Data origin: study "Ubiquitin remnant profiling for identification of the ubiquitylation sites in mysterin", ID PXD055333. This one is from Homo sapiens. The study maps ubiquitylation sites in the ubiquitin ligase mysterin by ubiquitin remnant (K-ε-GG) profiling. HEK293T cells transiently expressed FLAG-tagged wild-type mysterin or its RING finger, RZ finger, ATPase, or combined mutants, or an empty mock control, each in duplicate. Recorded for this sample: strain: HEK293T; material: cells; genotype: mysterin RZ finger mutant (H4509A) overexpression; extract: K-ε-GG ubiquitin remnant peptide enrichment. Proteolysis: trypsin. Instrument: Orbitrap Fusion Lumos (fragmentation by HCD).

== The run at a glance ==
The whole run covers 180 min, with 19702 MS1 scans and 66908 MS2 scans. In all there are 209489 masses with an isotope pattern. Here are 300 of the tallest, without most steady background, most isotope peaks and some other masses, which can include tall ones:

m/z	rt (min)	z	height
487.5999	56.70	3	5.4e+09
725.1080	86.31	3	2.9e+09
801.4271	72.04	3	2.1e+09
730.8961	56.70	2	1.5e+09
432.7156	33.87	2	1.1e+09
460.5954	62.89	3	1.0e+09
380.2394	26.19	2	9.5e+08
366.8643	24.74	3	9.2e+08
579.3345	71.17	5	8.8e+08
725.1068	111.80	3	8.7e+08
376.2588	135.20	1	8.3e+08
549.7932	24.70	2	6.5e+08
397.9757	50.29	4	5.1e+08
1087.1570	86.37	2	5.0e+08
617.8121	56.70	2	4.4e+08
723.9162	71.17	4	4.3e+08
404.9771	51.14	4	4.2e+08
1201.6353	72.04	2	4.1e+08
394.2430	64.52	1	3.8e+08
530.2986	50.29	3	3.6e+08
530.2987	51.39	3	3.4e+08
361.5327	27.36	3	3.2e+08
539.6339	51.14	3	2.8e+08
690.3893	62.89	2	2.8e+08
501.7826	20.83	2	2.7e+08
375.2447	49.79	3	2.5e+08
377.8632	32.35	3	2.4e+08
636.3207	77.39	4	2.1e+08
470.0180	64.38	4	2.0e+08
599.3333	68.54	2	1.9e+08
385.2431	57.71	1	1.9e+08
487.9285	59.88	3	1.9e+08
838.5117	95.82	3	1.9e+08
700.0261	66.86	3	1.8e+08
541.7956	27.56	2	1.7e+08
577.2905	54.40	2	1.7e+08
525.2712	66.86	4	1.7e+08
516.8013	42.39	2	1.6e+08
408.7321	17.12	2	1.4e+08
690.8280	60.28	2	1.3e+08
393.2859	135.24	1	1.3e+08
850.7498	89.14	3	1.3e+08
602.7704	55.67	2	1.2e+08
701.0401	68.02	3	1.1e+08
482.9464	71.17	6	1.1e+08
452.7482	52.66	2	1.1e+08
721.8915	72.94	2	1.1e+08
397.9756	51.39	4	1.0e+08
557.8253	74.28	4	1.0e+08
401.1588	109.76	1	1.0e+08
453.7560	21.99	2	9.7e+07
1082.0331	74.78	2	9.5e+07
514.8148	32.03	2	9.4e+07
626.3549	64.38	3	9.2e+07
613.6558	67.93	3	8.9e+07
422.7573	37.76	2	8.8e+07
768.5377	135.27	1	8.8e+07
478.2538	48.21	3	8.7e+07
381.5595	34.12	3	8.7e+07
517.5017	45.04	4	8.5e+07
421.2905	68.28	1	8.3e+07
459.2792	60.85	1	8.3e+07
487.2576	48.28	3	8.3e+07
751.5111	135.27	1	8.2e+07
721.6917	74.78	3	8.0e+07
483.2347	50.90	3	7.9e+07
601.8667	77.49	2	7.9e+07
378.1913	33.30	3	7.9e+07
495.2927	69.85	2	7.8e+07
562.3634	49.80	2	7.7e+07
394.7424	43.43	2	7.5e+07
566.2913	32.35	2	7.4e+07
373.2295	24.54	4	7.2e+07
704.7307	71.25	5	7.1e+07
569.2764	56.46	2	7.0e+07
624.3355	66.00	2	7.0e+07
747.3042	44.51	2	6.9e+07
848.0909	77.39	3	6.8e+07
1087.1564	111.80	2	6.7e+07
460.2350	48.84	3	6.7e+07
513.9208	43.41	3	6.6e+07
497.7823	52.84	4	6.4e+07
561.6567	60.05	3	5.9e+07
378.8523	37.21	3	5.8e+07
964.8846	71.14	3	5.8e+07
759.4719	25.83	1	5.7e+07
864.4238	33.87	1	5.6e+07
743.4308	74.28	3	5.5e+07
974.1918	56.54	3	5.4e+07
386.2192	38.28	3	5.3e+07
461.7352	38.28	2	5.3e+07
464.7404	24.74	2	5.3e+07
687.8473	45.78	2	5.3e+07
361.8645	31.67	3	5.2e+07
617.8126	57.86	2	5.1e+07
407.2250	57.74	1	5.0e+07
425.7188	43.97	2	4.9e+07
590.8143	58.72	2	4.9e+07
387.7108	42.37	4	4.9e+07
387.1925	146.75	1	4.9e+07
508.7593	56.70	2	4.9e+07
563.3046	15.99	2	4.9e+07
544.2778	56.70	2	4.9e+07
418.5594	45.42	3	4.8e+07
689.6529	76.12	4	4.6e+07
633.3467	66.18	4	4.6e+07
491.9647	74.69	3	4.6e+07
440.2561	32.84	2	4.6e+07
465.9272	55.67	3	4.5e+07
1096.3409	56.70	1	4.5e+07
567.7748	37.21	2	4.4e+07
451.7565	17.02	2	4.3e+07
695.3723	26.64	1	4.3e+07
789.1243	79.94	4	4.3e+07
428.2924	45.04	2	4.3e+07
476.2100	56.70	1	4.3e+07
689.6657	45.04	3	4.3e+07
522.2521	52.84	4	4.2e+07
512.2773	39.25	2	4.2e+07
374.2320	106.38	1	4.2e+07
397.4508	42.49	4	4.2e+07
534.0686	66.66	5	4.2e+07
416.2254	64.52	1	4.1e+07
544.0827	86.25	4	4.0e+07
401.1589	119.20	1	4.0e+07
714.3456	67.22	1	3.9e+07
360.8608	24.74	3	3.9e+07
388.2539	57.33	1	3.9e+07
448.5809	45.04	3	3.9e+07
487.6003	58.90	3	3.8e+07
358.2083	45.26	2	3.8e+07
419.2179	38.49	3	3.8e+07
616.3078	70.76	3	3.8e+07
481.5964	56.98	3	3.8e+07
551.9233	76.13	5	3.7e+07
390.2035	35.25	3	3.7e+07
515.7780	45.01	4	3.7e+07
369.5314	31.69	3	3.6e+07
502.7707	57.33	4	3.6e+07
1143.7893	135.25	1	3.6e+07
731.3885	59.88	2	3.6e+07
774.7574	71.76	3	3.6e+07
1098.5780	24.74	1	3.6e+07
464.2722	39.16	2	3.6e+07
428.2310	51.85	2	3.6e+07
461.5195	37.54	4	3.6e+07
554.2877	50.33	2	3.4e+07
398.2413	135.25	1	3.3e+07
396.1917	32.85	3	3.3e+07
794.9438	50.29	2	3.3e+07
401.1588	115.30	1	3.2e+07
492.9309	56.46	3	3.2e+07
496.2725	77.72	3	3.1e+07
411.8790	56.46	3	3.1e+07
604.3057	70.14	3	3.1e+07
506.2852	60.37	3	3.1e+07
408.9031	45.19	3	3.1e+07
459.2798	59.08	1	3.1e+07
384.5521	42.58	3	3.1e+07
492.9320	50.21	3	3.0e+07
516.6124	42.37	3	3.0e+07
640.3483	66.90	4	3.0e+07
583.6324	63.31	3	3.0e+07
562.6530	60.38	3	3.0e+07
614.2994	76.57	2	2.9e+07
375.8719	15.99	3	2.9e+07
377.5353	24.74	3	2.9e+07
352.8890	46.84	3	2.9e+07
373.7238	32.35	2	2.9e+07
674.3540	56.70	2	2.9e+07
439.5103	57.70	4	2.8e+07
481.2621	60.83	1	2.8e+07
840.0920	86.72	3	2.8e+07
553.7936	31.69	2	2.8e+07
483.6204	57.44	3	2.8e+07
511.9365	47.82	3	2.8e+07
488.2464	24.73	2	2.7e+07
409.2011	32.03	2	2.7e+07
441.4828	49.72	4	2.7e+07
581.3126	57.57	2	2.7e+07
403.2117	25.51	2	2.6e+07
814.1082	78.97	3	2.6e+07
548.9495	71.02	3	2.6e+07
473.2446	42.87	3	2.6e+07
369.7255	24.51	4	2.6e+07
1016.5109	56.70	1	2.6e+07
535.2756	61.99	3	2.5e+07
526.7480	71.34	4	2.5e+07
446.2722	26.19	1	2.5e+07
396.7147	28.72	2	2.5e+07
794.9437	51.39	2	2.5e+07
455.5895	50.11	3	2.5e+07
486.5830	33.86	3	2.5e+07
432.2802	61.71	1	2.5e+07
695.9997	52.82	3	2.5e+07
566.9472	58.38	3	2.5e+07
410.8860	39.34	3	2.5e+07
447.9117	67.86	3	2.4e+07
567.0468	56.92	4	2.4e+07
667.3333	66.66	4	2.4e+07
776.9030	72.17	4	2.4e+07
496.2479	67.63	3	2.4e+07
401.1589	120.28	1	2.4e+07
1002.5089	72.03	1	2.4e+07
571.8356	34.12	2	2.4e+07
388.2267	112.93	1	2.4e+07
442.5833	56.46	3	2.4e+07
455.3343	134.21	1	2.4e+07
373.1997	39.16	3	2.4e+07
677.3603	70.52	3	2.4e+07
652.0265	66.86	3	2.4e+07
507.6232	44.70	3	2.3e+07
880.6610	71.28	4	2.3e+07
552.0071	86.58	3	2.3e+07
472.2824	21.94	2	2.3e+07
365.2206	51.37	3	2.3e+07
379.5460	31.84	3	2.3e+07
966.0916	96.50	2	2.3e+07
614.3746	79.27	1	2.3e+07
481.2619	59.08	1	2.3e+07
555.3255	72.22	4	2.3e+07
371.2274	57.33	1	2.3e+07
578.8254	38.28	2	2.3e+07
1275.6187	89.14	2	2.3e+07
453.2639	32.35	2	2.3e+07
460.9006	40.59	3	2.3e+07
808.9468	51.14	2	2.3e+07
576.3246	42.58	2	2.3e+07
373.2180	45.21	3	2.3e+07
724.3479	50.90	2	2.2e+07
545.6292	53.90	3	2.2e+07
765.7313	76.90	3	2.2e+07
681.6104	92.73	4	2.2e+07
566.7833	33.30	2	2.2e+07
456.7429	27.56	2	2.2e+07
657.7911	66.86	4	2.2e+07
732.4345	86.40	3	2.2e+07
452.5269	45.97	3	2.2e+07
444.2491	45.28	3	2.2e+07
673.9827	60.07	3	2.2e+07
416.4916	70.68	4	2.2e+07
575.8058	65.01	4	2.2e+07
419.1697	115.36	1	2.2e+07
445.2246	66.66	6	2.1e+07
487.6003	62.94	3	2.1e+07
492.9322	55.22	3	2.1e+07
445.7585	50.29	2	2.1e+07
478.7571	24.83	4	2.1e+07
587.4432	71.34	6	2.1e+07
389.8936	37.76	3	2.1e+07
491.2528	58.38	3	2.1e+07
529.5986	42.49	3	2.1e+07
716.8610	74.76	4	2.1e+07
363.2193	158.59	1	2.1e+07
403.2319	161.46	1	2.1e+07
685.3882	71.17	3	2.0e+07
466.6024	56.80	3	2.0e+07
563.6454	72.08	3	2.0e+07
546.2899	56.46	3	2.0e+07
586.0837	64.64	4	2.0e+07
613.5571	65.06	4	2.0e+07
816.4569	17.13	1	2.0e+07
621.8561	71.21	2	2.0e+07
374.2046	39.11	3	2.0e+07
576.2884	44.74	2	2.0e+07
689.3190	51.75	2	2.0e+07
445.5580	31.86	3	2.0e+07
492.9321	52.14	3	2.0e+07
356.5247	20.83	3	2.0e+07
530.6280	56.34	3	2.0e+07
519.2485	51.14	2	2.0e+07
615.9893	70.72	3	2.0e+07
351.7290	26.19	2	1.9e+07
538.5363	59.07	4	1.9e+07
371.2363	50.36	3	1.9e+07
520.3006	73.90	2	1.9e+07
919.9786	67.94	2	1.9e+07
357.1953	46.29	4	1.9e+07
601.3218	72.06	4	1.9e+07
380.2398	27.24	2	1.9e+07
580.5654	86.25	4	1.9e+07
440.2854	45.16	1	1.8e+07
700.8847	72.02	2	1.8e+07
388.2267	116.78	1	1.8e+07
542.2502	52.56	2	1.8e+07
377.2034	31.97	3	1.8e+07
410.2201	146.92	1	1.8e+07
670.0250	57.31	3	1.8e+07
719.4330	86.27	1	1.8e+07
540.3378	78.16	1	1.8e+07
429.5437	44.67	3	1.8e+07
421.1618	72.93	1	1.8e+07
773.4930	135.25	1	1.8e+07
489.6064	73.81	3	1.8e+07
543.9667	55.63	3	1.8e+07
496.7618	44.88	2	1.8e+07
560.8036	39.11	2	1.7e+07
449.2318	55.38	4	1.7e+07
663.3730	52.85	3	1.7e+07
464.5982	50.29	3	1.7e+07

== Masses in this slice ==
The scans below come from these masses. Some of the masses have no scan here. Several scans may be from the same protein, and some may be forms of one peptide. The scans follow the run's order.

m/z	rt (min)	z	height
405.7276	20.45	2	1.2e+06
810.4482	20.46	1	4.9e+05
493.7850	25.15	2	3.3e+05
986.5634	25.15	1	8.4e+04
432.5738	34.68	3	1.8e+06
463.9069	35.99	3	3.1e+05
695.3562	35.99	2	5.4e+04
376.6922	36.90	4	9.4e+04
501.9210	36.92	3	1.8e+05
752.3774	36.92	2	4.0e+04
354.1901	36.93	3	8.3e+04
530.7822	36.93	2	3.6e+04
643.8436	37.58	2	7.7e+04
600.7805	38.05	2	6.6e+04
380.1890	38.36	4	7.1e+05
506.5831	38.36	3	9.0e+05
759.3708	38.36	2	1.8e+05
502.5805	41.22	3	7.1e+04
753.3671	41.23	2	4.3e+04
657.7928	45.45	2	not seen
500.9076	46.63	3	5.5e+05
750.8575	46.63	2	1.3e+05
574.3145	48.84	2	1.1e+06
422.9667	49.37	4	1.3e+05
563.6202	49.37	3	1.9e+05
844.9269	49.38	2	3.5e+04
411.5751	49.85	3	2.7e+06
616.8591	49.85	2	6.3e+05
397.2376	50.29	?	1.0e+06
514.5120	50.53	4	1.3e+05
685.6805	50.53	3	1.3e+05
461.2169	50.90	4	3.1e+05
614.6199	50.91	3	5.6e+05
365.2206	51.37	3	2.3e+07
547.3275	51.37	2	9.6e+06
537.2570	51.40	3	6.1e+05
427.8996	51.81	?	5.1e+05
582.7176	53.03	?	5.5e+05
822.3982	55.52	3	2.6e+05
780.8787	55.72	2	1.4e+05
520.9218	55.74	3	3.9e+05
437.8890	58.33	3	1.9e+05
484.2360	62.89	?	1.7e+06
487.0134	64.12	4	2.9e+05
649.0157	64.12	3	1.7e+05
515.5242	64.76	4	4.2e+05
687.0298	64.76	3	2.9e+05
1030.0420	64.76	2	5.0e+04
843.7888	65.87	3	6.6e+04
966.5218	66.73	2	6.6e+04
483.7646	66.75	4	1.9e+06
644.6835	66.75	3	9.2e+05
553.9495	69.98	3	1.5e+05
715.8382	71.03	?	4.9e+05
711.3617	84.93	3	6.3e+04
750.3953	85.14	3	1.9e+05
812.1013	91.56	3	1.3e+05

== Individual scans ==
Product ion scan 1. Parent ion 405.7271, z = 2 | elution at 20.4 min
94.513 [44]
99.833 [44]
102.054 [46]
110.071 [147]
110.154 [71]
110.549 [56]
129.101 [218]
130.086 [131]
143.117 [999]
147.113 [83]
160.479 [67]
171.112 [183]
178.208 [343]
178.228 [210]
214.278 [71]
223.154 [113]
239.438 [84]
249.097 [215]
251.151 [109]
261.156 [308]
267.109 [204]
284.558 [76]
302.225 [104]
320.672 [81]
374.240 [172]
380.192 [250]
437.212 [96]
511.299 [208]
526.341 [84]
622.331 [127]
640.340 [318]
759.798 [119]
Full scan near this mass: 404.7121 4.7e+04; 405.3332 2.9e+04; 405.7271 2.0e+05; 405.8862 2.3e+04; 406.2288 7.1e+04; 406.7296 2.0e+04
Peak assignments: 143.117: a2, 640.340: y5, 261.156: y2, 380.192: int EHI, 129.101: y1-H2O, 249.097: int EH-H2O, 511.299: y4, 267.109: int EH, 171.112: b2, 374.240: y3, 110.071: H immonium, 130.086: y1-NH3, 622.331: y5-H2O, 223.154: int HI-CO, 251.151: int HI, 437.212: b4, 147.113: y1, 320.672: y5++, 102.054: E immonium
Top candidate: AVEHINK
Confidence in the match: high
From: Alpha-enolase (ENO1, P06733)

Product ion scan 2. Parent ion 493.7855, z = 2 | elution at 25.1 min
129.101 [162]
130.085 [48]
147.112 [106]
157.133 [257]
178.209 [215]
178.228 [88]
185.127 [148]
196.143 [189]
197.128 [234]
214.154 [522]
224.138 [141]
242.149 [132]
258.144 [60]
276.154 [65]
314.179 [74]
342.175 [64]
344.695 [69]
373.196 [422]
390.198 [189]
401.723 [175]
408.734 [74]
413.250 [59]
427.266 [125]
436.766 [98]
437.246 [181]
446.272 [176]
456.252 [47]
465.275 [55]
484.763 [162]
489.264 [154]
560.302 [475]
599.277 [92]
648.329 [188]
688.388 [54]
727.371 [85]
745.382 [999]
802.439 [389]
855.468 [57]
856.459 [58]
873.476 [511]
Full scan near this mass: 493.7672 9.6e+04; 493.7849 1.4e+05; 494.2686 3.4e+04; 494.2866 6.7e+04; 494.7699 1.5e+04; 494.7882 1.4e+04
Peak assignments: 873.476: y7, 560.302: y5, 802.439: y6, 157.133: a2, 390.198: y3, 437.246: y7++, 401.723: y6++, 129.101: y1-H2O, 489.264: y4, 185.127: b2, 427.266: b3, 147.112: y1, 314.179: int AK(+114.04), 276.154: y2, 258.144: y2-H2O, 413.250: int K(+114.04)AV, 855.468: y7-H2O, 130.085: y1-NH3
Top candidate: IAK(+114.04)AVNEK
Confidence in the match: high
From: Alpha-enolase (ENO1, P06733)

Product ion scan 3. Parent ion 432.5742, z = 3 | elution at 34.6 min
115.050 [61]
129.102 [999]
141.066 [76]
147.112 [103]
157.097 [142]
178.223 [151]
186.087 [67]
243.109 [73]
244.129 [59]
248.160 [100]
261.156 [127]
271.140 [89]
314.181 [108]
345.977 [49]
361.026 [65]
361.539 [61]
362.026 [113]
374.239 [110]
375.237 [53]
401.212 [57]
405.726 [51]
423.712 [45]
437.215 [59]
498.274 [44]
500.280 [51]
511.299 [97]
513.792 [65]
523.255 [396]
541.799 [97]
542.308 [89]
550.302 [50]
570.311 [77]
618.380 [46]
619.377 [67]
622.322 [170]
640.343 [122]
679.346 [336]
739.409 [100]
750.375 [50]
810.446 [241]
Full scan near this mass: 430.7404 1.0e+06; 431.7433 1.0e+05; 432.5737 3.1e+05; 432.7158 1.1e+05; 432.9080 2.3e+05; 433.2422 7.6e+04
Compared with scan 1, the neutral mass is about 485.26 Da heavier. Shared peaks include that scan's y1, y2, y3, y4 and y5.
Peak assignments: 129.102: a2, 810.446: y7, 157.097: b2, 261.156: y2, 640.343: y5, 374.239: y3, 314.181: int K(+114.04)A, 147.112: y1, 739.409: y6, 511.299: y4, 570.311: y9++, 244.129: b3, 437.215: int AVEH, 401.212: int SK(+114.04)A, 405.726: y7++, 500.280: int VSK(+114.04)A
Top candidate: GVSK(+114.04)AVEHINK
Confidence in the match: high
From: Alpha-enolase (ENO1, P06733)
Likely interfering peptide: GGAGVGSMTK, 2+, precursor 432.72. Ions: 115.050: b2, 186.087: b3, 243.109: b4, 248.160: y2, 523.255: y5, 622.322: y6, 679.346: y7, 750.375: y8

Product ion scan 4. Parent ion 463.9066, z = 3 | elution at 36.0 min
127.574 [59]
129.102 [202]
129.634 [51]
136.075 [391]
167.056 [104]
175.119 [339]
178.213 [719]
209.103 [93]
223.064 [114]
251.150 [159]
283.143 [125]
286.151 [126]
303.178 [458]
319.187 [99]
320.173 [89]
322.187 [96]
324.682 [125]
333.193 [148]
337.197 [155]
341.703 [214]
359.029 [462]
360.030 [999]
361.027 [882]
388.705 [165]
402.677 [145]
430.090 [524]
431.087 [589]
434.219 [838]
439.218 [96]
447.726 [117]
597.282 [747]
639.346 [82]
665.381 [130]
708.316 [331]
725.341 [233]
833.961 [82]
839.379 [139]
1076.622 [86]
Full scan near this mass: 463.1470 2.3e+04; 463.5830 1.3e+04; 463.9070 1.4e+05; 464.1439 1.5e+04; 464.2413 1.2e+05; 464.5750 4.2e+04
Peak assignments: 434.219: y3, 597.282: y4, 303.178: y2, 136.075: Y immonium, 175.119: y1, 708.316: y5-NH3, 725.341: y5, 388.705: b7-NH3++, 251.150: int HL, 337.197: b3, 333.193: b6++, 839.379: y6, 665.381: b6, 286.151: y2-NH3, 324.682: b6-NH3++, 319.187: b3-H2O, 322.187: int AHL, 209.103: y3-NH3++, 320.173: b3-NH3
Top candidate: KAHLTNQYMQR
Confidence in the match: high
From: Polyadenylate-binding protein 4 (PABPC4, Q13310)

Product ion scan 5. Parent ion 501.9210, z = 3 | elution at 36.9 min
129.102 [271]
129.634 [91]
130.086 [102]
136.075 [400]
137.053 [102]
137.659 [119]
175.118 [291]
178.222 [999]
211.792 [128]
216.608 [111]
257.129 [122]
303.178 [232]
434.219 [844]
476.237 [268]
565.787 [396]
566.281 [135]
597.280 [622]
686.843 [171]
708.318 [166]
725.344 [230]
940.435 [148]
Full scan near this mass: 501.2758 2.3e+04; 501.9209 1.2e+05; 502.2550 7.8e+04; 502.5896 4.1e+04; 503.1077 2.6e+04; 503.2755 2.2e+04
Relative to scan 4, this peptide measures about 114.04 Da heavier. Recurring here: that scan's y1, y2, y3, y4 and y5.
Peak assignments: 434.219: y3, 597.280: y4, 136.075: Y immonium, 175.118: y1, 303.178: y2, 725.344: y5, 708.318: y5-NH3, 940.435: y7
Top candidate: K(+114.04)AHLTNQYMQR
Confidence in the match: high
From: Polyadenylate-binding protein 4 (PABPC4, Q13310)

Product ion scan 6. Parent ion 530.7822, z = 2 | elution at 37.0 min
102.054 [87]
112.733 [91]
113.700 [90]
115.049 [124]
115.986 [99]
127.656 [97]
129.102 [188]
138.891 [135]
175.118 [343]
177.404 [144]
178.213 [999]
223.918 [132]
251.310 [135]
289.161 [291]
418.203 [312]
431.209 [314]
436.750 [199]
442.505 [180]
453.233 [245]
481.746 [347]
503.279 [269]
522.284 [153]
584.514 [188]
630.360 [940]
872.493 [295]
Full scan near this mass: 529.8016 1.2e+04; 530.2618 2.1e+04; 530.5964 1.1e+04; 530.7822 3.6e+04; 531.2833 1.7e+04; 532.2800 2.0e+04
Peak assignments: 630.360: y5, 175.118: y1, 431.209: b3, 418.203: y3, 872.493: y6, 289.161: y2, 436.750: y6++, 102.054: E immonium
Top candidate: GMK(+114.04)VIENR
Confidence in the match: high
From: Isoform 2 of Tropomyosin alpha-3 chain (TPM3, P06753-2) (or a close relative)

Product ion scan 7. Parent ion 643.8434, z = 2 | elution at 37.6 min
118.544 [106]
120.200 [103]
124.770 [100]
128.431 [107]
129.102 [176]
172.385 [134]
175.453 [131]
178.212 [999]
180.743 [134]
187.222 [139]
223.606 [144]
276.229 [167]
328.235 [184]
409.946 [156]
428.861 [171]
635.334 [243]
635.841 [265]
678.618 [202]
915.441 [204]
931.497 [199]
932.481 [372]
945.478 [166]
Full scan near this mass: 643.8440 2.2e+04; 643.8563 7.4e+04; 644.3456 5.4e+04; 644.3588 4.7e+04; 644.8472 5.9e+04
Peak assignments: nothing assigned
Top candidate: unknown

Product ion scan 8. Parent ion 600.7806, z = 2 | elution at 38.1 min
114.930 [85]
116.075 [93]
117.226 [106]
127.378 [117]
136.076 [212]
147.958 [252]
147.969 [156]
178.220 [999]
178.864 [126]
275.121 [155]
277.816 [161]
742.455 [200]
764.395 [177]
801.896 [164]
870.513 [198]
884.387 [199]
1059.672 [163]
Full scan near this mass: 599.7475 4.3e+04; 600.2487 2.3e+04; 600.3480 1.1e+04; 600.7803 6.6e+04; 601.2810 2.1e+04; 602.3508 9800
Peak assignments: 136.076: Y immonium, 764.395: y5
Top candidate: ASYDDPYK(+114.04)K
Confidence in the match: low
Competing matches: ASYDDPYKK(+114.04) - very low
From: RNA-binding protein 14 (RBM14, Q96PK6), if the peptide is right

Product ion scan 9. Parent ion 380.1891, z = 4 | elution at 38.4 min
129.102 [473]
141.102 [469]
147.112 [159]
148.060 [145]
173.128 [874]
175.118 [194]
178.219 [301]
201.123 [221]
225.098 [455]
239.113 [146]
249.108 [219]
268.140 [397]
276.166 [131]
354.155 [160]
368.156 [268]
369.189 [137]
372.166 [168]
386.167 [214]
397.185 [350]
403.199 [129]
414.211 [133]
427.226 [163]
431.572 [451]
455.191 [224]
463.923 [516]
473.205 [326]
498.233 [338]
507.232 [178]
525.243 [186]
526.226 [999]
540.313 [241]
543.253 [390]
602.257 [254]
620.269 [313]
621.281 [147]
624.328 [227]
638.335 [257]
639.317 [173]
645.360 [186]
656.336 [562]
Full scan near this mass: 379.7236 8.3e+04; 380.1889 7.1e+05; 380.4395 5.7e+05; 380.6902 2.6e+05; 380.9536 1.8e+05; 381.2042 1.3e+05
Peak assignments: 526.226: b4-NH3, 656.336: b5, 225.098: int SH, 268.140: b2-NH3, 543.253: b4, 397.185: b3-NH3, 473.205: y4, 620.269: y5, 368.156: y3-H2O, 602.257: y5-H2O, 455.191: y4-H2O, 249.108: y2, 386.167: y3, 525.243: b4-H2O, 639.317: b5-NH3, 372.166: int FSH, 354.155: int FSH-H2O, 239.113: int HT, 148.060: y1, 414.211: b3
Top candidate: QREEIK(+114.04)FSHTE
Confidence in the match: high
From: Lysosomal dipeptide transporter MFSD1 (MFSD1, Q9H3U5)

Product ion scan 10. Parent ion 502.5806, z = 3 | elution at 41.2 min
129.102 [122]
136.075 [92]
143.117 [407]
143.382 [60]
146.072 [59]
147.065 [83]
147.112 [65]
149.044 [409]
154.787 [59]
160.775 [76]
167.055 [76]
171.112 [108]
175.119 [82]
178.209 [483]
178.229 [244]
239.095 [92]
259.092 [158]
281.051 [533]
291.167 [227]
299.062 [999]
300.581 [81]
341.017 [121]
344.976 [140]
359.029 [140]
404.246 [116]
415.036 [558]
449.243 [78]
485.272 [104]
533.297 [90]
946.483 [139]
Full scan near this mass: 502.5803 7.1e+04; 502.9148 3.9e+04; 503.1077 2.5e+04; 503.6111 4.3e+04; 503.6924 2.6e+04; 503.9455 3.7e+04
Peak assignments: 143.117: a2, 291.167: y3, 946.483: y8, 129.102: y1-H2O, 404.246: y4, 171.112: b2, 533.297: y5, 147.112: y1
Top candidate: AVEEMNGK(+114.04)EISGK
Confidence in the match: high
From: Polyadenylate-binding protein 4 (PABPC4, Q13310)

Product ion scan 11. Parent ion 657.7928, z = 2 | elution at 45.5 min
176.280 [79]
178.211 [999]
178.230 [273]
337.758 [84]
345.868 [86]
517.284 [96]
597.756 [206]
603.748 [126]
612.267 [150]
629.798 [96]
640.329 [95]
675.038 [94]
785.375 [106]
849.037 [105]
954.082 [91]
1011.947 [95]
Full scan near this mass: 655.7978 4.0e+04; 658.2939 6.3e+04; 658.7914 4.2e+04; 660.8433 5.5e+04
Peak assignments: nothing assigned
Top candidate: unassigned

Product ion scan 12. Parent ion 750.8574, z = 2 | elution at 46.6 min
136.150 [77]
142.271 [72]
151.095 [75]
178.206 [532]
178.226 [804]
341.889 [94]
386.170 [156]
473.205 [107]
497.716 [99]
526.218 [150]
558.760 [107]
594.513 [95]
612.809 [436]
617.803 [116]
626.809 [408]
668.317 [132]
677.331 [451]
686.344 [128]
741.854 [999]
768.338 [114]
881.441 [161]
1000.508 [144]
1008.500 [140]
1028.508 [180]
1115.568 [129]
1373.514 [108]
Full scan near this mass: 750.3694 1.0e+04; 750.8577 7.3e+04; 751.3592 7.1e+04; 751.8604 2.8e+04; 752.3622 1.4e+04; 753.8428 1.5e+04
Against scan 9, the neutral mass is about 17.03 Da lighter. The peaks in common include scan 9's y3 and y4. Moved by the same mass: scan 9's b4 to 526.218.
Peak assignments: 741.854: precursor-H2O++, 677.331: b10++, 626.809: b9++, 1028.508: b7, 881.441: b6, 386.170: y3, 526.218: b4, 668.317: b10-H2O++, 1115.568: b8, 686.344: y10-H2O++, 617.803: b9-H2O++, 473.205: y4
Top candidate: (-17.03)-QREEIK(+114.04)FSHTE
Confidence in the match: high
From: Lysosomal dipeptide transporter MFSD1 (MFSD1, Q9H3U5)

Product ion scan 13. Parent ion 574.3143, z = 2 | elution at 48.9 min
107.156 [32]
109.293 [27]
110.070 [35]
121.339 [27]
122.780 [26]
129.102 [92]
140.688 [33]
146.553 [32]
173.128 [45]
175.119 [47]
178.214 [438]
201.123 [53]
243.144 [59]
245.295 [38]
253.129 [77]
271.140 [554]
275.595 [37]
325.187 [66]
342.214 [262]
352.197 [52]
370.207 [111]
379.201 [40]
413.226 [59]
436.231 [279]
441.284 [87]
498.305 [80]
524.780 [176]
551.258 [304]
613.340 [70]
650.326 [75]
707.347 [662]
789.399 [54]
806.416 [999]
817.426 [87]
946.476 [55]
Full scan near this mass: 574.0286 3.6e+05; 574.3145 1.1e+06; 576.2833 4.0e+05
Peak assignments: nothing assigned
Top candidate: no peptide assigned

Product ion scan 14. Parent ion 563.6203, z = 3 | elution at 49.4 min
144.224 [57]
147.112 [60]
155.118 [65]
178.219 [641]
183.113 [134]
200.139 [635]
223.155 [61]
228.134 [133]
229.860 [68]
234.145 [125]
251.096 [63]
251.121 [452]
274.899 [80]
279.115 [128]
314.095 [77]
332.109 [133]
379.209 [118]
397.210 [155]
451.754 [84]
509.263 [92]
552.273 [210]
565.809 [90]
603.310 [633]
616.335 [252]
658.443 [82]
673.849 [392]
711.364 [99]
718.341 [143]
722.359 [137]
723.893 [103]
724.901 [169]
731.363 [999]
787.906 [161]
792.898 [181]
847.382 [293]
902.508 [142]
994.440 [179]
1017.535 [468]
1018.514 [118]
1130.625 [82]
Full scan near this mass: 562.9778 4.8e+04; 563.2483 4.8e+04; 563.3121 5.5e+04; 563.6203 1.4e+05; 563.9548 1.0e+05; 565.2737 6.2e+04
Peak assignments: 731.363: y11++, 200.139: a2, 1017.535: y7, 673.849: y10++, 616.335: y9++, 787.906: y12++, 902.508: y6, 722.359: y11-H2O++, 332.109: int DDT, 228.134: b2, 509.263: y7++, 565.809: y8++, 451.754: y6++, 1130.625: y8, 658.443: y4, 147.112: y1
Top candidate: NLDDTIDDEK(+114.04)LRK
Confidence in the match: fairly high
From: Polyadenylate-binding protein 4 (PABPC4, Q13310)

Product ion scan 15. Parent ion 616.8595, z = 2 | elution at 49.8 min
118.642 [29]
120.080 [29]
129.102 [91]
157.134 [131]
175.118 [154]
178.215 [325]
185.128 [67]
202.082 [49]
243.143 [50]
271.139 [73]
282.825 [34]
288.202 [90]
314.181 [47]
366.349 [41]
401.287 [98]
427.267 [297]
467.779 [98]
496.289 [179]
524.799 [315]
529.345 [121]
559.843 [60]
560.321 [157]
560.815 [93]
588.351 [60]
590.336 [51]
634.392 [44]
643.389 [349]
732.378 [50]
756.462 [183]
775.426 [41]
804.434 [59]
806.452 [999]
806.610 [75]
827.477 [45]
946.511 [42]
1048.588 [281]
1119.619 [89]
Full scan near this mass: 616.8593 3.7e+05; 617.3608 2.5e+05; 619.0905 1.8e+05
Peak assignments: 806.452: y6, 643.389: y5, 524.799: y7++, 427.267: b3, 1048.588: y7, 560.321: y8++, 175.118: y1, 157.134: a2, 529.345: y4, 401.287: y3, 288.202: y2, 1119.619: y8, 185.128: b2, 590.336: b4, 314.181: int AK(+114.04)
Top candidate: LAK(+114.04)YNQLLR
Confidence in the match: high
From: Alpha-enolase (ENO1, P06733)

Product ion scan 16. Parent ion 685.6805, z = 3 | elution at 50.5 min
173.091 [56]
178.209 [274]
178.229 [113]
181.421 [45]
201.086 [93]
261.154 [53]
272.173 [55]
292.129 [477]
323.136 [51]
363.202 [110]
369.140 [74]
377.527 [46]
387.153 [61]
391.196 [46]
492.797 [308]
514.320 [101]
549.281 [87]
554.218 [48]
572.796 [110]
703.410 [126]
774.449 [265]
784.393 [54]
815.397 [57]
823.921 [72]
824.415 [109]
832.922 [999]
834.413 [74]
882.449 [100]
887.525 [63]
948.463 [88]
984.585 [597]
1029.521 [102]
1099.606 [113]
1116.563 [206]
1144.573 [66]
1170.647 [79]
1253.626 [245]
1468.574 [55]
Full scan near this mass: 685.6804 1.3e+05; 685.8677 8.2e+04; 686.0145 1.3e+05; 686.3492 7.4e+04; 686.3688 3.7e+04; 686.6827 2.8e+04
Peak assignments: 832.922: y14++, 292.129: b3, 1253.626: y10, 1116.563: y9, 363.202: a4, 824.415: y14-NH3++, 1029.521: y8, 514.320: y3, 882.449: y15++, 201.086: int EA, 549.281: int PNTVH, 823.921: y14-H2O++, 173.091: int EA-CO, 272.173: y2, 784.393: y13++, 391.196: b4
Top candidate: SGFVPNTVHSSEEAVK(+114.04)PR
Confidence in the match: fairly high
From: Ras-related protein Rab-39A (RAB39A, Q14964)

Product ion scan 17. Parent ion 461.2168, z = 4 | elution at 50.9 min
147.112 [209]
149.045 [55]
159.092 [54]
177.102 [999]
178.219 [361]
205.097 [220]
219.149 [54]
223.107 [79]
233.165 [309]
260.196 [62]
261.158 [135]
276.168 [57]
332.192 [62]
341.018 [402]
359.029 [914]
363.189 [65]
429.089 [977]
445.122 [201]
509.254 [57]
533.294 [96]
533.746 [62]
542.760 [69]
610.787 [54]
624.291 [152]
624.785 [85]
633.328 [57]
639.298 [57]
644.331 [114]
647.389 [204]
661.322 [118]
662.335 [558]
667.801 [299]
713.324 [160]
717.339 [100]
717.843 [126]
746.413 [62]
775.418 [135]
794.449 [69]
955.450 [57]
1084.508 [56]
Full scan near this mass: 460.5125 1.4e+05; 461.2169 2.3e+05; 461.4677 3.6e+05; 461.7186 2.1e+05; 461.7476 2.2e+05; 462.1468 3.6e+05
Peak assignments: 177.102: a2, 667.801: y10++, 205.097: b2, 147.112: y1, 713.324: y6, 624.291: y9++, 261.158: y2, 717.843: y11++ isotope, 717.339: y11++, 624.785: b10-H2O++, 542.760: y8++, 533.746: y8-H2O++, 332.192: y3, 955.450: y7, 1084.508: y8
Top candidate: GFGFVSYEK(+114.04)HEDANK
Confidence in the match: high
From: Polyadenylate-binding protein 4 (PABPC4, Q13310)

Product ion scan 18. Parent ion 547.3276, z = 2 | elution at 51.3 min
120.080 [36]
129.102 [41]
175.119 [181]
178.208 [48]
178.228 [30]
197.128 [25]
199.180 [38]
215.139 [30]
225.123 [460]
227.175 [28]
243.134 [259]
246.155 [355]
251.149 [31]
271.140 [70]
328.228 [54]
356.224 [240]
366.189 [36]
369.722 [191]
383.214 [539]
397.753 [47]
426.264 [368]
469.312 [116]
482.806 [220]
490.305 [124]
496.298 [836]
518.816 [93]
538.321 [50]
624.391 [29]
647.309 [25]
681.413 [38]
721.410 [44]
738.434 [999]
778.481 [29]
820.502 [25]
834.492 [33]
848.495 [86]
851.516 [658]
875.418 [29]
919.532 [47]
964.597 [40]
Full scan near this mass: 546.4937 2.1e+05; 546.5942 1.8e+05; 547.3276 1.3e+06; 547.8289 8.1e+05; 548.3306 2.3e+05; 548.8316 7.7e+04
Peak assignments: 738.434: y5, 496.298: y4, 851.516: y6, 383.214: y3, 225.123: b2-H2O, 426.264: y6++, 246.155: y2, 243.134: b2, 482.806: y7++, 369.722: y5++, 175.119: y1, 469.312: int ILK(+114.04), 848.495: b6, 538.321: precursor-H2O++, 919.532: b7, 721.410: y5-NH3, 964.597: y7, 199.180: int IL-CO, 366.189: y3-NH3, 834.492: y6-NH3, 251.149: int IH, 215.139: a2, 227.175: int IL, 820.502: a6
Top candidate: (+42.01)-SILK(+114.04)IHAR
Confidence in the match: high
From: Alpha-enolase (ENO1, P06733)

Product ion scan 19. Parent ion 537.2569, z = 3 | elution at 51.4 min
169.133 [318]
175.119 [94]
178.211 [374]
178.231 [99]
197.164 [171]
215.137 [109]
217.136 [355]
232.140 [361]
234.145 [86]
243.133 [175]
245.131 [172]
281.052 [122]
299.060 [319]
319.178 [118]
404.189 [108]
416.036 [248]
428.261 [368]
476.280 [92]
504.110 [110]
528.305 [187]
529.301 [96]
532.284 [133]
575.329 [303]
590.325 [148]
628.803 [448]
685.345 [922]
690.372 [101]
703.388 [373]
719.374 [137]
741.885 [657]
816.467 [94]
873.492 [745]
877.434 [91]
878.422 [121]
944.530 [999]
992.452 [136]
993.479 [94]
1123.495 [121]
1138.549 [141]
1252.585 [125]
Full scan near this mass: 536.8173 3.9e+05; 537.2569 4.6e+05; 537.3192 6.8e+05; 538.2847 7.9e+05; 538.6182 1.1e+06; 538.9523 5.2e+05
Peak assignments: 217.136: a2, 245.131: b2, 590.325: y4, 719.374: y5, 992.452: y8, 1123.495: y9, 476.280: y3, 877.434: y7, 234.145: y2
Top candidate: LMIEMDGTENK(+114.04)SK
Confidence in the match: fairly high
From: Alpha-enolase (ENO1, P06733)

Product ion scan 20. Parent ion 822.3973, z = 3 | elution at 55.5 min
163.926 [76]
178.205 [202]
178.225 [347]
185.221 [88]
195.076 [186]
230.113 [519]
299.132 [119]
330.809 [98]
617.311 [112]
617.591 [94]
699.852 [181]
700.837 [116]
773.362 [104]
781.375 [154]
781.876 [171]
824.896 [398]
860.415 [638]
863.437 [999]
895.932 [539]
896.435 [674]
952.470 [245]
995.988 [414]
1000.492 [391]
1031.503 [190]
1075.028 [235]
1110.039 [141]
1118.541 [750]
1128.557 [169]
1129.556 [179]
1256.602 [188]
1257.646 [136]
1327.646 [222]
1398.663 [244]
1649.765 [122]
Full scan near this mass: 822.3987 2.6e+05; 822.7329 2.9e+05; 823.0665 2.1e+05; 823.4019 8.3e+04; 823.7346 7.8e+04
Peak assignments: 863.437: y8, 1118.541: y22++, 896.435: y17++ isotope, 860.415: y16++, 895.932: y17++, 230.113: b2, 995.988: y19++, 824.896: y15++, 1000.492: y9, 952.470: y18++, 1398.663: y13, 1075.028: y21++, 1327.646: y12, 1031.503: y20++, 1256.602: y11, 699.852: y13++, 1129.556: y10 isotope, 781.876: y14++ isotope, 1128.557: y10, 781.375: y14++, 1110.039: y22-NH3++, 299.132: b3-H2O
Top candidate: TQSSASLAASYAAQQHPQAAASYR
Confidence in the match: high
From: RNA-binding protein 14 (RBM14, Q96PK6)

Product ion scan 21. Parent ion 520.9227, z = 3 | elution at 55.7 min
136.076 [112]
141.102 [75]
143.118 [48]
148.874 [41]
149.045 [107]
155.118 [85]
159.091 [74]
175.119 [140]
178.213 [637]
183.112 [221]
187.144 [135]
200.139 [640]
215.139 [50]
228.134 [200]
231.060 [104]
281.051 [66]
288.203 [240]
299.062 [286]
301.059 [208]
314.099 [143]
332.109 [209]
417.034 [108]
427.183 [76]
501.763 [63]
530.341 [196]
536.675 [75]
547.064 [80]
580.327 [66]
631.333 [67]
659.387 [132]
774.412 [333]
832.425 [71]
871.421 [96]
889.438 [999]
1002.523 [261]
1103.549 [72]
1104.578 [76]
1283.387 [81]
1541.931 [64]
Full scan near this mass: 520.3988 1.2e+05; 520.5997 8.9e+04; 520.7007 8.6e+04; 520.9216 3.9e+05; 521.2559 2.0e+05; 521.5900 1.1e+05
Relative to scan 14, the neutral mass is about 128.09 Da lighter. Shared peaks include that scan's b2. Moved by the same mass, divided by the ion's charge: that scan's y4 to 530.341 (y3 here), y6 to 774.412 (y5 here), y7 to 889.438 (y6 here), y8 to 1002.523 (y7 here), y8++ to 501.763 (y7++ here).
Peak assignments: 889.438: y6, 200.139: a2, 774.412: y5, 1002.523: y7, 288.203: y2, 332.109: int DDT, 228.134: b2, 530.341: y3, 314.099: int DDT-H2O, 175.119: y1, 187.144: int TI-CO, 659.387: y4, 231.060: int DD, 871.421: y6-H2O, 501.763: y7++, 215.139: int TI
Top candidate: NLDDTIDDEK(+114.04)LR
Confidence in the match: high
From: Polyadenylate-binding protein 4 (PABPC4, Q13310) (or a close relative)

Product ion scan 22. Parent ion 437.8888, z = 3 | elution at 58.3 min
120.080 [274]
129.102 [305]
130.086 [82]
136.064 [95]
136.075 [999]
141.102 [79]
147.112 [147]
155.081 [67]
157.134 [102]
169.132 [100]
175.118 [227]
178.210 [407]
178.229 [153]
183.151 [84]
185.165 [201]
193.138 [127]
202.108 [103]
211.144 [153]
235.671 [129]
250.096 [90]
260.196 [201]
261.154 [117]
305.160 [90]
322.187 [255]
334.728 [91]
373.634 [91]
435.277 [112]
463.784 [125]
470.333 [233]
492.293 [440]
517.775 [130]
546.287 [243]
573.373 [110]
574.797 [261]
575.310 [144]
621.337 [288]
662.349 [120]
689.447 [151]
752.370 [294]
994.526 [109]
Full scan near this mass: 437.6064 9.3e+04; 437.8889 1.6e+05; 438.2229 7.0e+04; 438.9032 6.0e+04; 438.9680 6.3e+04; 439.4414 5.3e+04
Peak assignments: 136.075: Y immonium, 492.293: y4, 752.370: y6, 621.337: y5, 120.080: F immonium, 574.797: y9++, 322.187: y2, 175.118: y1, 435.277: y3, 994.526: y7, 305.160: y2-NH3, 155.081: int PG
Top candidate: YPGK(+114.04)MEGLFR
Confidence in the match: high
From: Probable fibrosin-1 (FBRS, Q9HAH7)

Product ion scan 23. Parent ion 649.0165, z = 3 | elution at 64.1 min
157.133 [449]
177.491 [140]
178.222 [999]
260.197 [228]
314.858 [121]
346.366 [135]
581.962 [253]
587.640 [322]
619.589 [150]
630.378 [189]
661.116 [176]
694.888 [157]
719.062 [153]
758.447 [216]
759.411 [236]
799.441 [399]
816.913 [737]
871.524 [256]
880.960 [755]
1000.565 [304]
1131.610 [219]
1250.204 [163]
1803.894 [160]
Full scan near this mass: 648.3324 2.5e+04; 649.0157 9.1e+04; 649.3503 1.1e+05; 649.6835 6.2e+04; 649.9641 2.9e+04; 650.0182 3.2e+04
Peak assignments: 880.960: y14++, 816.913: y13++, 157.133: a2, 587.640: y14+++, 1000.565: y8, 871.524: y7, 759.411: y12++, 260.197: y2, 1131.610: y9, 758.447: y6, 630.378: y5, 694.888: y11++
Top candidate: ALKDEEKMELQEIQLK
Confidence in the match: high
From: Isoform 2 of Tropomyosin alpha-3 chain (TPM3, P06753-2) (or a close relative)

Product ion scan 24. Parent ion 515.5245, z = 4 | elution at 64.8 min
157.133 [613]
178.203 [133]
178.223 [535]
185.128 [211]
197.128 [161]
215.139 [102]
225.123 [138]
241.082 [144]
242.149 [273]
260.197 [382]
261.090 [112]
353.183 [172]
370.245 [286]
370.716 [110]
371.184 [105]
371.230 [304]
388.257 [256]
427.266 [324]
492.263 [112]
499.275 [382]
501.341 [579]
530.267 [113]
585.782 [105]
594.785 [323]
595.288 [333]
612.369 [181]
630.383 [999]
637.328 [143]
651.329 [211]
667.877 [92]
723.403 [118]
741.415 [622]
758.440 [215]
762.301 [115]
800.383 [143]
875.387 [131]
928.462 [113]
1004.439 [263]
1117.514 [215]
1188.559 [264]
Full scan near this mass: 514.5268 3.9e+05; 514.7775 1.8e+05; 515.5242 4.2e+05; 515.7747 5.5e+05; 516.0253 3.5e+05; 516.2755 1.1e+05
Relative to scan 23, the neutral mass is about 114.04 Da heavier. Shared peaks include scan 23's y2, y5 and y6.
Peak assignments: 630.383: y5, 741.415: y6-NH3, 157.133: a2, 501.341: y4, 260.197: y2, 595.288: b9++ isotope, 427.266: b3, 594.785: b9++, 371.230: y3-NH3, 370.245: y3-H2O, 242.149: int LQ, 1188.559: b9, 388.257: y3, 758.440: y6, 185.128: b2, 651.329: b10++, 612.369: y5-H2O, 800.383: b6, 530.267: b8++, 928.462: b7, 261.090: int ME, 370.716: y6-H2O++, 585.782: b9-H2O++
Top candidate: ALK(+114.04)DEEKMELQEIQLK
Confidence in the match: fairly high
Competing matches: ALKDEEK(+114.04)MELQEIQLK - very low
From: Isoform 2 of Tropomyosin alpha-3 chain (TPM3, P06753-2) (or a close relative)

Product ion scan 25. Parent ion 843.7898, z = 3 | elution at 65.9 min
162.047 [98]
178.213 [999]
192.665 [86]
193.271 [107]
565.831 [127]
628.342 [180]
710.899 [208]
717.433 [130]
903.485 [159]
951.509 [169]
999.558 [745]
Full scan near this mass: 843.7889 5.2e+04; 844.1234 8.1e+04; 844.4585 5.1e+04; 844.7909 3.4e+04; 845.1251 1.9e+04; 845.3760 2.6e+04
Peak assignments: 999.558: y9, 710.899: y13++, 628.342: b6, 951.509: y19++, 717.433: y6
Top candidate: SK(+114.04)AGGLPGAAQGPPNLPGQTTIQVR
Confidence in the match: low
From: RNA-binding protein MEX3D (MEX3D, Q86XN8), if the peptide is right

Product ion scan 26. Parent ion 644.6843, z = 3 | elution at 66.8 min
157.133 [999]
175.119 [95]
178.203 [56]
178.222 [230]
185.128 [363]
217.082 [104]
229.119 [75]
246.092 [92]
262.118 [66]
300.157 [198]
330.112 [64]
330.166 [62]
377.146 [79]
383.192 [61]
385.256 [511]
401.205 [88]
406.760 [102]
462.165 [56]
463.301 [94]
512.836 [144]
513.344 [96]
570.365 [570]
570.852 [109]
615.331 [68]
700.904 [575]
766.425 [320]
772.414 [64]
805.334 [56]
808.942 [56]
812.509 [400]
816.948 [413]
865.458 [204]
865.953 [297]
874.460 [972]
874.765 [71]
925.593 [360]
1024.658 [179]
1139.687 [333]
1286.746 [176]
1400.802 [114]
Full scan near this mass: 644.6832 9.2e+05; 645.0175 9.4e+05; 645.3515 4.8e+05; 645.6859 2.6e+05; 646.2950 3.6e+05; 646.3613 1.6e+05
Peak assignments: 157.133: a2, 874.460: y14++, 700.904: y11++, 570.365: y5, 385.256: y3, 816.948: y13++, 812.509: y6, 185.128: b2, 925.593: y7, 1139.687: y9, 766.425: y12++, 865.953: y14-NH3++, 865.458: y14-H2O++, 300.157: b3, 1024.658: y8, 1286.746: y10, 512.836: y8++, 1400.802: y11, 217.082: int DT, 406.760: y6++, 175.119: y1, 463.301: y7++, 246.092: int MN, 401.205: b4, 377.146: int NFD, 229.119: int LD, 262.118: int NF, 330.166: int LDT, 383.192: b4-H2O, 462.165: int DTMN
Top candidate: ALDTMNFDVIK(+114.04)GKPIR
Confidence in the match: high
From: Polyadenylate-binding protein 4 (PABPC4, Q13310)

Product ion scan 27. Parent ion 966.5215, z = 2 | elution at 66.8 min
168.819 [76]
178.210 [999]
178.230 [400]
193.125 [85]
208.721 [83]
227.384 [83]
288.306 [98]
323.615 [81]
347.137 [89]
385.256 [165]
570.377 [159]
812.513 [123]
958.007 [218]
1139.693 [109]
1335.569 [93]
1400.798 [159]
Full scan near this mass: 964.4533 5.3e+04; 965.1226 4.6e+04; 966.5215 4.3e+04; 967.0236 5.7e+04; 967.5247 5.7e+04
The same neutral mass as scan 26, at another charge and at about the same time. The peaks in common include scan 26's y3, y5, y6, y9 and y11.
Peak assignments: 958.007: precursor-NH3++, 385.256: y3, 570.377: y5, 1400.798: y11, 812.513: y6, 1139.693: y9, 347.137: int TMN
Top candidate: ALDTMNFDVIK(+114.04)GKPIR
Confidence in the match: fairly high
From: Polyadenylate-binding protein 4 (PABPC4, Q13310)

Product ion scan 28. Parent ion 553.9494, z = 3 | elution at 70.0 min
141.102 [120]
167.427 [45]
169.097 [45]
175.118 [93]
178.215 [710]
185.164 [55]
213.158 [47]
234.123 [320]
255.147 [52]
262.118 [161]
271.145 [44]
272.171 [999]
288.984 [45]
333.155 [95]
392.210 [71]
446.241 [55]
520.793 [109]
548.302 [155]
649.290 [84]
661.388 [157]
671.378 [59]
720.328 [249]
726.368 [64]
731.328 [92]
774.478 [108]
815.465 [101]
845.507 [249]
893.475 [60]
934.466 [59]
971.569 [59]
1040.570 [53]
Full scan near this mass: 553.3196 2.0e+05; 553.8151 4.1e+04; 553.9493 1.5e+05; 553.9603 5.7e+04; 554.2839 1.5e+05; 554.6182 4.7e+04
Peak assignments: 272.171: y2, 720.328: y6, 141.102: a2, 175.118: y1, 649.290: y5, 726.368: b6, 934.466: y8, 255.147: y2-NH3, 169.097: b2
Top candidate: APDSLK(+114.04)TLADFDPR
Confidence in the match: fairly high
From: Ephrin type-A receptor 2 (EPHA2, P29317)

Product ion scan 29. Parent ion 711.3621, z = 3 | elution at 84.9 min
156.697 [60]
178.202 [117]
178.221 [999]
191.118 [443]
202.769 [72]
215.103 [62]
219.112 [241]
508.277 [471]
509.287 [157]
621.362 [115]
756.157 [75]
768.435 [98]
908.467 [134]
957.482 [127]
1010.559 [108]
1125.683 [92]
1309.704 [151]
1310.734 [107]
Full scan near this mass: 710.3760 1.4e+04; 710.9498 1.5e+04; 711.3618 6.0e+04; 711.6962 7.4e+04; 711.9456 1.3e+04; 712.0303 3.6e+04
Peak assignments: 508.277: y4, 191.118: a2, 219.112: b2, 1309.704: y10, 957.482: y15++, 621.362: y5, 1010.559: y7, 768.435: y6, 215.103: int VD
Top candidate: AFVDFNEGEIK(+114.04)FIPTYK
Confidence in the match: fairly high
From: Inositol polyphosphate 5-phosphatase OCRL (OCRL, Q01968)

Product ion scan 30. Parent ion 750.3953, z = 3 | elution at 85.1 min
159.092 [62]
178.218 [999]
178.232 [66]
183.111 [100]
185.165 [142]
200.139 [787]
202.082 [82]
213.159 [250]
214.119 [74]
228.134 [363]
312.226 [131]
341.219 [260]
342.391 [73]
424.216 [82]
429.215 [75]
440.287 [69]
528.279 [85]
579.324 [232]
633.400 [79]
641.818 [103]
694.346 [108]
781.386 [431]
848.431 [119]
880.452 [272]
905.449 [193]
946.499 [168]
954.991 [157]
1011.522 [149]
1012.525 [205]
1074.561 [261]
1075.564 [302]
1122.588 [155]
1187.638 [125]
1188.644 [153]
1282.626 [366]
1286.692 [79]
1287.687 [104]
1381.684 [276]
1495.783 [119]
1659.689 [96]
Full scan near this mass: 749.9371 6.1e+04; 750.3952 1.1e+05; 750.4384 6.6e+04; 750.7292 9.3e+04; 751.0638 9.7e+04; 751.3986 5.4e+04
Peak assignments: 200.139: a2, 781.386: y7, 1282.626: y10, 228.134: b2, 1381.684: y11, 880.452: y8, 341.219: b3, 213.159: int LV, 579.324: y5, 905.449: y15++, 954.991: y16++, 1122.588: y9, 1011.522: y17++, 185.165: int LV-CO, 848.431: y14++, 694.346: y6, 641.818: y10++, 202.082: int NS, 214.119: int VN, 440.287: b4
Top candidate: NILVNSNLVC(+57.02)K(+114.04)VSDFGLSR
Confidence in the match: high
From: Ephrin type-A receptor 2 (EPHA2, P29317) (or a close relative)

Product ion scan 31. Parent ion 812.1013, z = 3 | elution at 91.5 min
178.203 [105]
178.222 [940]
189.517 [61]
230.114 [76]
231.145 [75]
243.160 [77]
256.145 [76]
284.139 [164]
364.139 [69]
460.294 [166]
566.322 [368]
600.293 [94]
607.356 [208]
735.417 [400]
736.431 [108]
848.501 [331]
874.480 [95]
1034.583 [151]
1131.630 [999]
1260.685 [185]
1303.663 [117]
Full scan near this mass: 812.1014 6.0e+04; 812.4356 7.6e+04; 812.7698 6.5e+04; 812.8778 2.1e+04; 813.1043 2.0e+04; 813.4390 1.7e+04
Peak assignments: 1131.630: y9, 735.417: y6, 566.322: y9++, 848.501: y7, 607.356: y5, 1260.685: y10, 460.294: y4, 284.139: int PW, 1034.583: y8, 1303.663: b12, 874.480: b8, 256.145: int PW-CO, 230.114: int TQ
Top candidate: GLSK(+114.04)GFGLATQEPWIQFATIR
Confidence in the match: fairly high
From: ATP-binding cassette sub-family C member 10 (ABCC10, Q5T3U5)

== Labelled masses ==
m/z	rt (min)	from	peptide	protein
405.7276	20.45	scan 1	AVEHINK	ENO1
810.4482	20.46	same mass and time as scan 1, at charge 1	AVEHINK	ENO1
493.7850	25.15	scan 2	IAK(+114.04)AVNEK	ENO1
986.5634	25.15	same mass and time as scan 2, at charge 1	IAK(+114.04)AVNEK	ENO1
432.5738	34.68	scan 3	GVSK(+114.04)AVEHINK	ENO1
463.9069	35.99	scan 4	KAHLTNQYMQR	PABPC4
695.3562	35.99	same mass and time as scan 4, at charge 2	KAHLTNQYMQR	PABPC4
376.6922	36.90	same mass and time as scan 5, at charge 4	K(+114.04)AHLTNQYMQR	PABPC4
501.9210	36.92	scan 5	K(+114.04)AHLTNQYMQR	PABPC4
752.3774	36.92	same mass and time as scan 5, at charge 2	K(+114.04)AHLTNQYMQR	PABPC4
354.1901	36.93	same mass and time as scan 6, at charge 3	GMK(+114.04)VIENR	TPM3 (or a close relative)
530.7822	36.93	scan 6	GMK(+114.04)VIENR	TPM3 (or a close relative)
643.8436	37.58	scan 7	not assigned	-
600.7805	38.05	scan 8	ASYDDPYK(+114.04)K (only a guess)	RBM14, if the peptide is right
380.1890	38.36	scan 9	QREEIK(+114.04)FSHTE	MFSD1
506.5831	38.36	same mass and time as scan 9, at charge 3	QREEIK(+114.04)FSHTE	MFSD1
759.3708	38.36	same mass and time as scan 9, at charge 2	QREEIK(+114.04)FSHTE	MFSD1
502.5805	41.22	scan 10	AVEEMNGK(+114.04)EISGK	PABPC4
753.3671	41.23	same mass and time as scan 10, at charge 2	AVEEMNGK(+114.04)EISGK	PABPC4
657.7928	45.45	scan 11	not assigned	-
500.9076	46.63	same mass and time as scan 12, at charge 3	(-17.03)-QREEIK(+114.04)FSHTE	MFSD1
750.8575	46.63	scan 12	(-17.03)-QREEIK(+114.04)FSHTE	MFSD1
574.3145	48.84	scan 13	not assigned	-
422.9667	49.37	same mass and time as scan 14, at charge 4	NLDDTIDDEK(+114.04)LRK	PABPC4
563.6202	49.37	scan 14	NLDDTIDDEK(+114.04)LRK	PABPC4
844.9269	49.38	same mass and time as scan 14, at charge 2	NLDDTIDDEK(+114.04)LRK	PABPC4
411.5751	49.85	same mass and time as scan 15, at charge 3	LAK(+114.04)YNQLLR	ENO1
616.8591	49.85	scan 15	LAK(+114.04)YNQLLR	ENO1
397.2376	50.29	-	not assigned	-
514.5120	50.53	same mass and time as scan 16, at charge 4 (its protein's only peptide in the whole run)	SGFVPNTVHSSEEAVK(+114.04)PR	RAB39A (rests on one peptide)
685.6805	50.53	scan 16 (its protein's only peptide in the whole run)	SGFVPNTVHSSEEAVK(+114.04)PR	RAB39A (rests on one peptide)
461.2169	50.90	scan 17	GFGFVSYEK(+114.04)HEDANK	PABPC4
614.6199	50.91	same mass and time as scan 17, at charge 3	GFGFVSYEK(+114.04)HEDANK	PABPC4
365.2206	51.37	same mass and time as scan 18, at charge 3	(+42.01)-SILK(+114.04)IHAR	ENO1
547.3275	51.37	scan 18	(+42.01)-SILK(+114.04)IHAR	ENO1
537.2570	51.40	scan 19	LMIEMDGTENK(+114.04)SK	ENO1
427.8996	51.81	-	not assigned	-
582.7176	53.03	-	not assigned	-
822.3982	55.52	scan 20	TQSSASLAASYAAQQHPQAAASYR	RBM14
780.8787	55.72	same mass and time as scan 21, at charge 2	NLDDTIDDEK(+114.04)LR	PABPC4 (or a close relative)
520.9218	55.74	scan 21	NLDDTIDDEK(+114.04)LR	PABPC4 (or a close relative)
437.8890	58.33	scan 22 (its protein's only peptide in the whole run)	YPGK(+114.04)MEGLFR	FBRS (rests on one peptide)
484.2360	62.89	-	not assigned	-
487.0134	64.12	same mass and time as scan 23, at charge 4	ALKDEEKMELQEIQLK	TPM3 (or a close relative)
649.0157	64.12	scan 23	ALKDEEKMELQEIQLK	TPM3 (or a close relative)
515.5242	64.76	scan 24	ALK(+114.04)DEEKMELQEIQLK (site uncertain)	TPM3 (or a close relative)
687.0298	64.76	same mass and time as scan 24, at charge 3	ALK(+114.04)DEEKMELQEIQLK (site uncertain)	TPM3 (or a close relative)
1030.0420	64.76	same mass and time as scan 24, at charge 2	ALK(+114.04)DEEKMELQEIQLK (site uncertain)	TPM3 (or a close relative)
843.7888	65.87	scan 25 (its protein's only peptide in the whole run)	SK(+114.04)AGGLPGAAQGPPNLPGQTTIQVR (uncertain)	MEX3D, if the peptide is right (rests on one peptide)
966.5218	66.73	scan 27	ALDTMNFDVIK(+114.04)GKPIR	PABPC4
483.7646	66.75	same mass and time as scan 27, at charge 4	ALDTMNFDVIK(+114.04)GKPIR	PABPC4
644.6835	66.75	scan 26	ALDTMNFDVIK(+114.04)GKPIR	PABPC4
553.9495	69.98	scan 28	APDSLK(+114.04)TLADFDPR	EPHA2
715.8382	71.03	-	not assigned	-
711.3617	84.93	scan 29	AFVDFNEGEIK(+114.04)FIPTYK	OCRL
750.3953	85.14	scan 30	NILVNSNLVC(+57.02)K(+114.04)VSDFGLSR	EPHA2 (or a close relative)
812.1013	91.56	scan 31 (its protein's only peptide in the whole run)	GLSK(+114.04)GFGLATQEPWIQFATIR	ABCC10 (rests on one peptide)

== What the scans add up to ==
- Scans 1, 2, 3, 15, 18 and 19: 6 peptides of Alpha-enolase (ENO1, P06733). These scans cover residues 2-9, 61-71, 93-105, 328-335 and 404-412 of its 434 residues.
- Scans 4, 5, 10, 14, 17, 21, 26 and 27: 6 peptides of Polyadenylate-binding protein 4 (PABPC4, Q13310). These scans cover residues 68-83, 232-259, 300-312 and 375-385 of its 644 residues. 1 of the peptides could also come from a close relative.
- Scans 6, 23 and 24: 2 peptides of Isoform 2 of Tropomyosin alpha-3 chain (TPM3, P06753-2). These scans cover residues 90-113 of its 248 residues. Each could also come from a close relative.
- Scans 28 and 30: 2 peptides of Ephrin type-A receptor 2 (EPHA2, P29317). These scans cover residues 744-762 and 877-890 of its 976 residues. 1 of the peptides could also come from a close relative.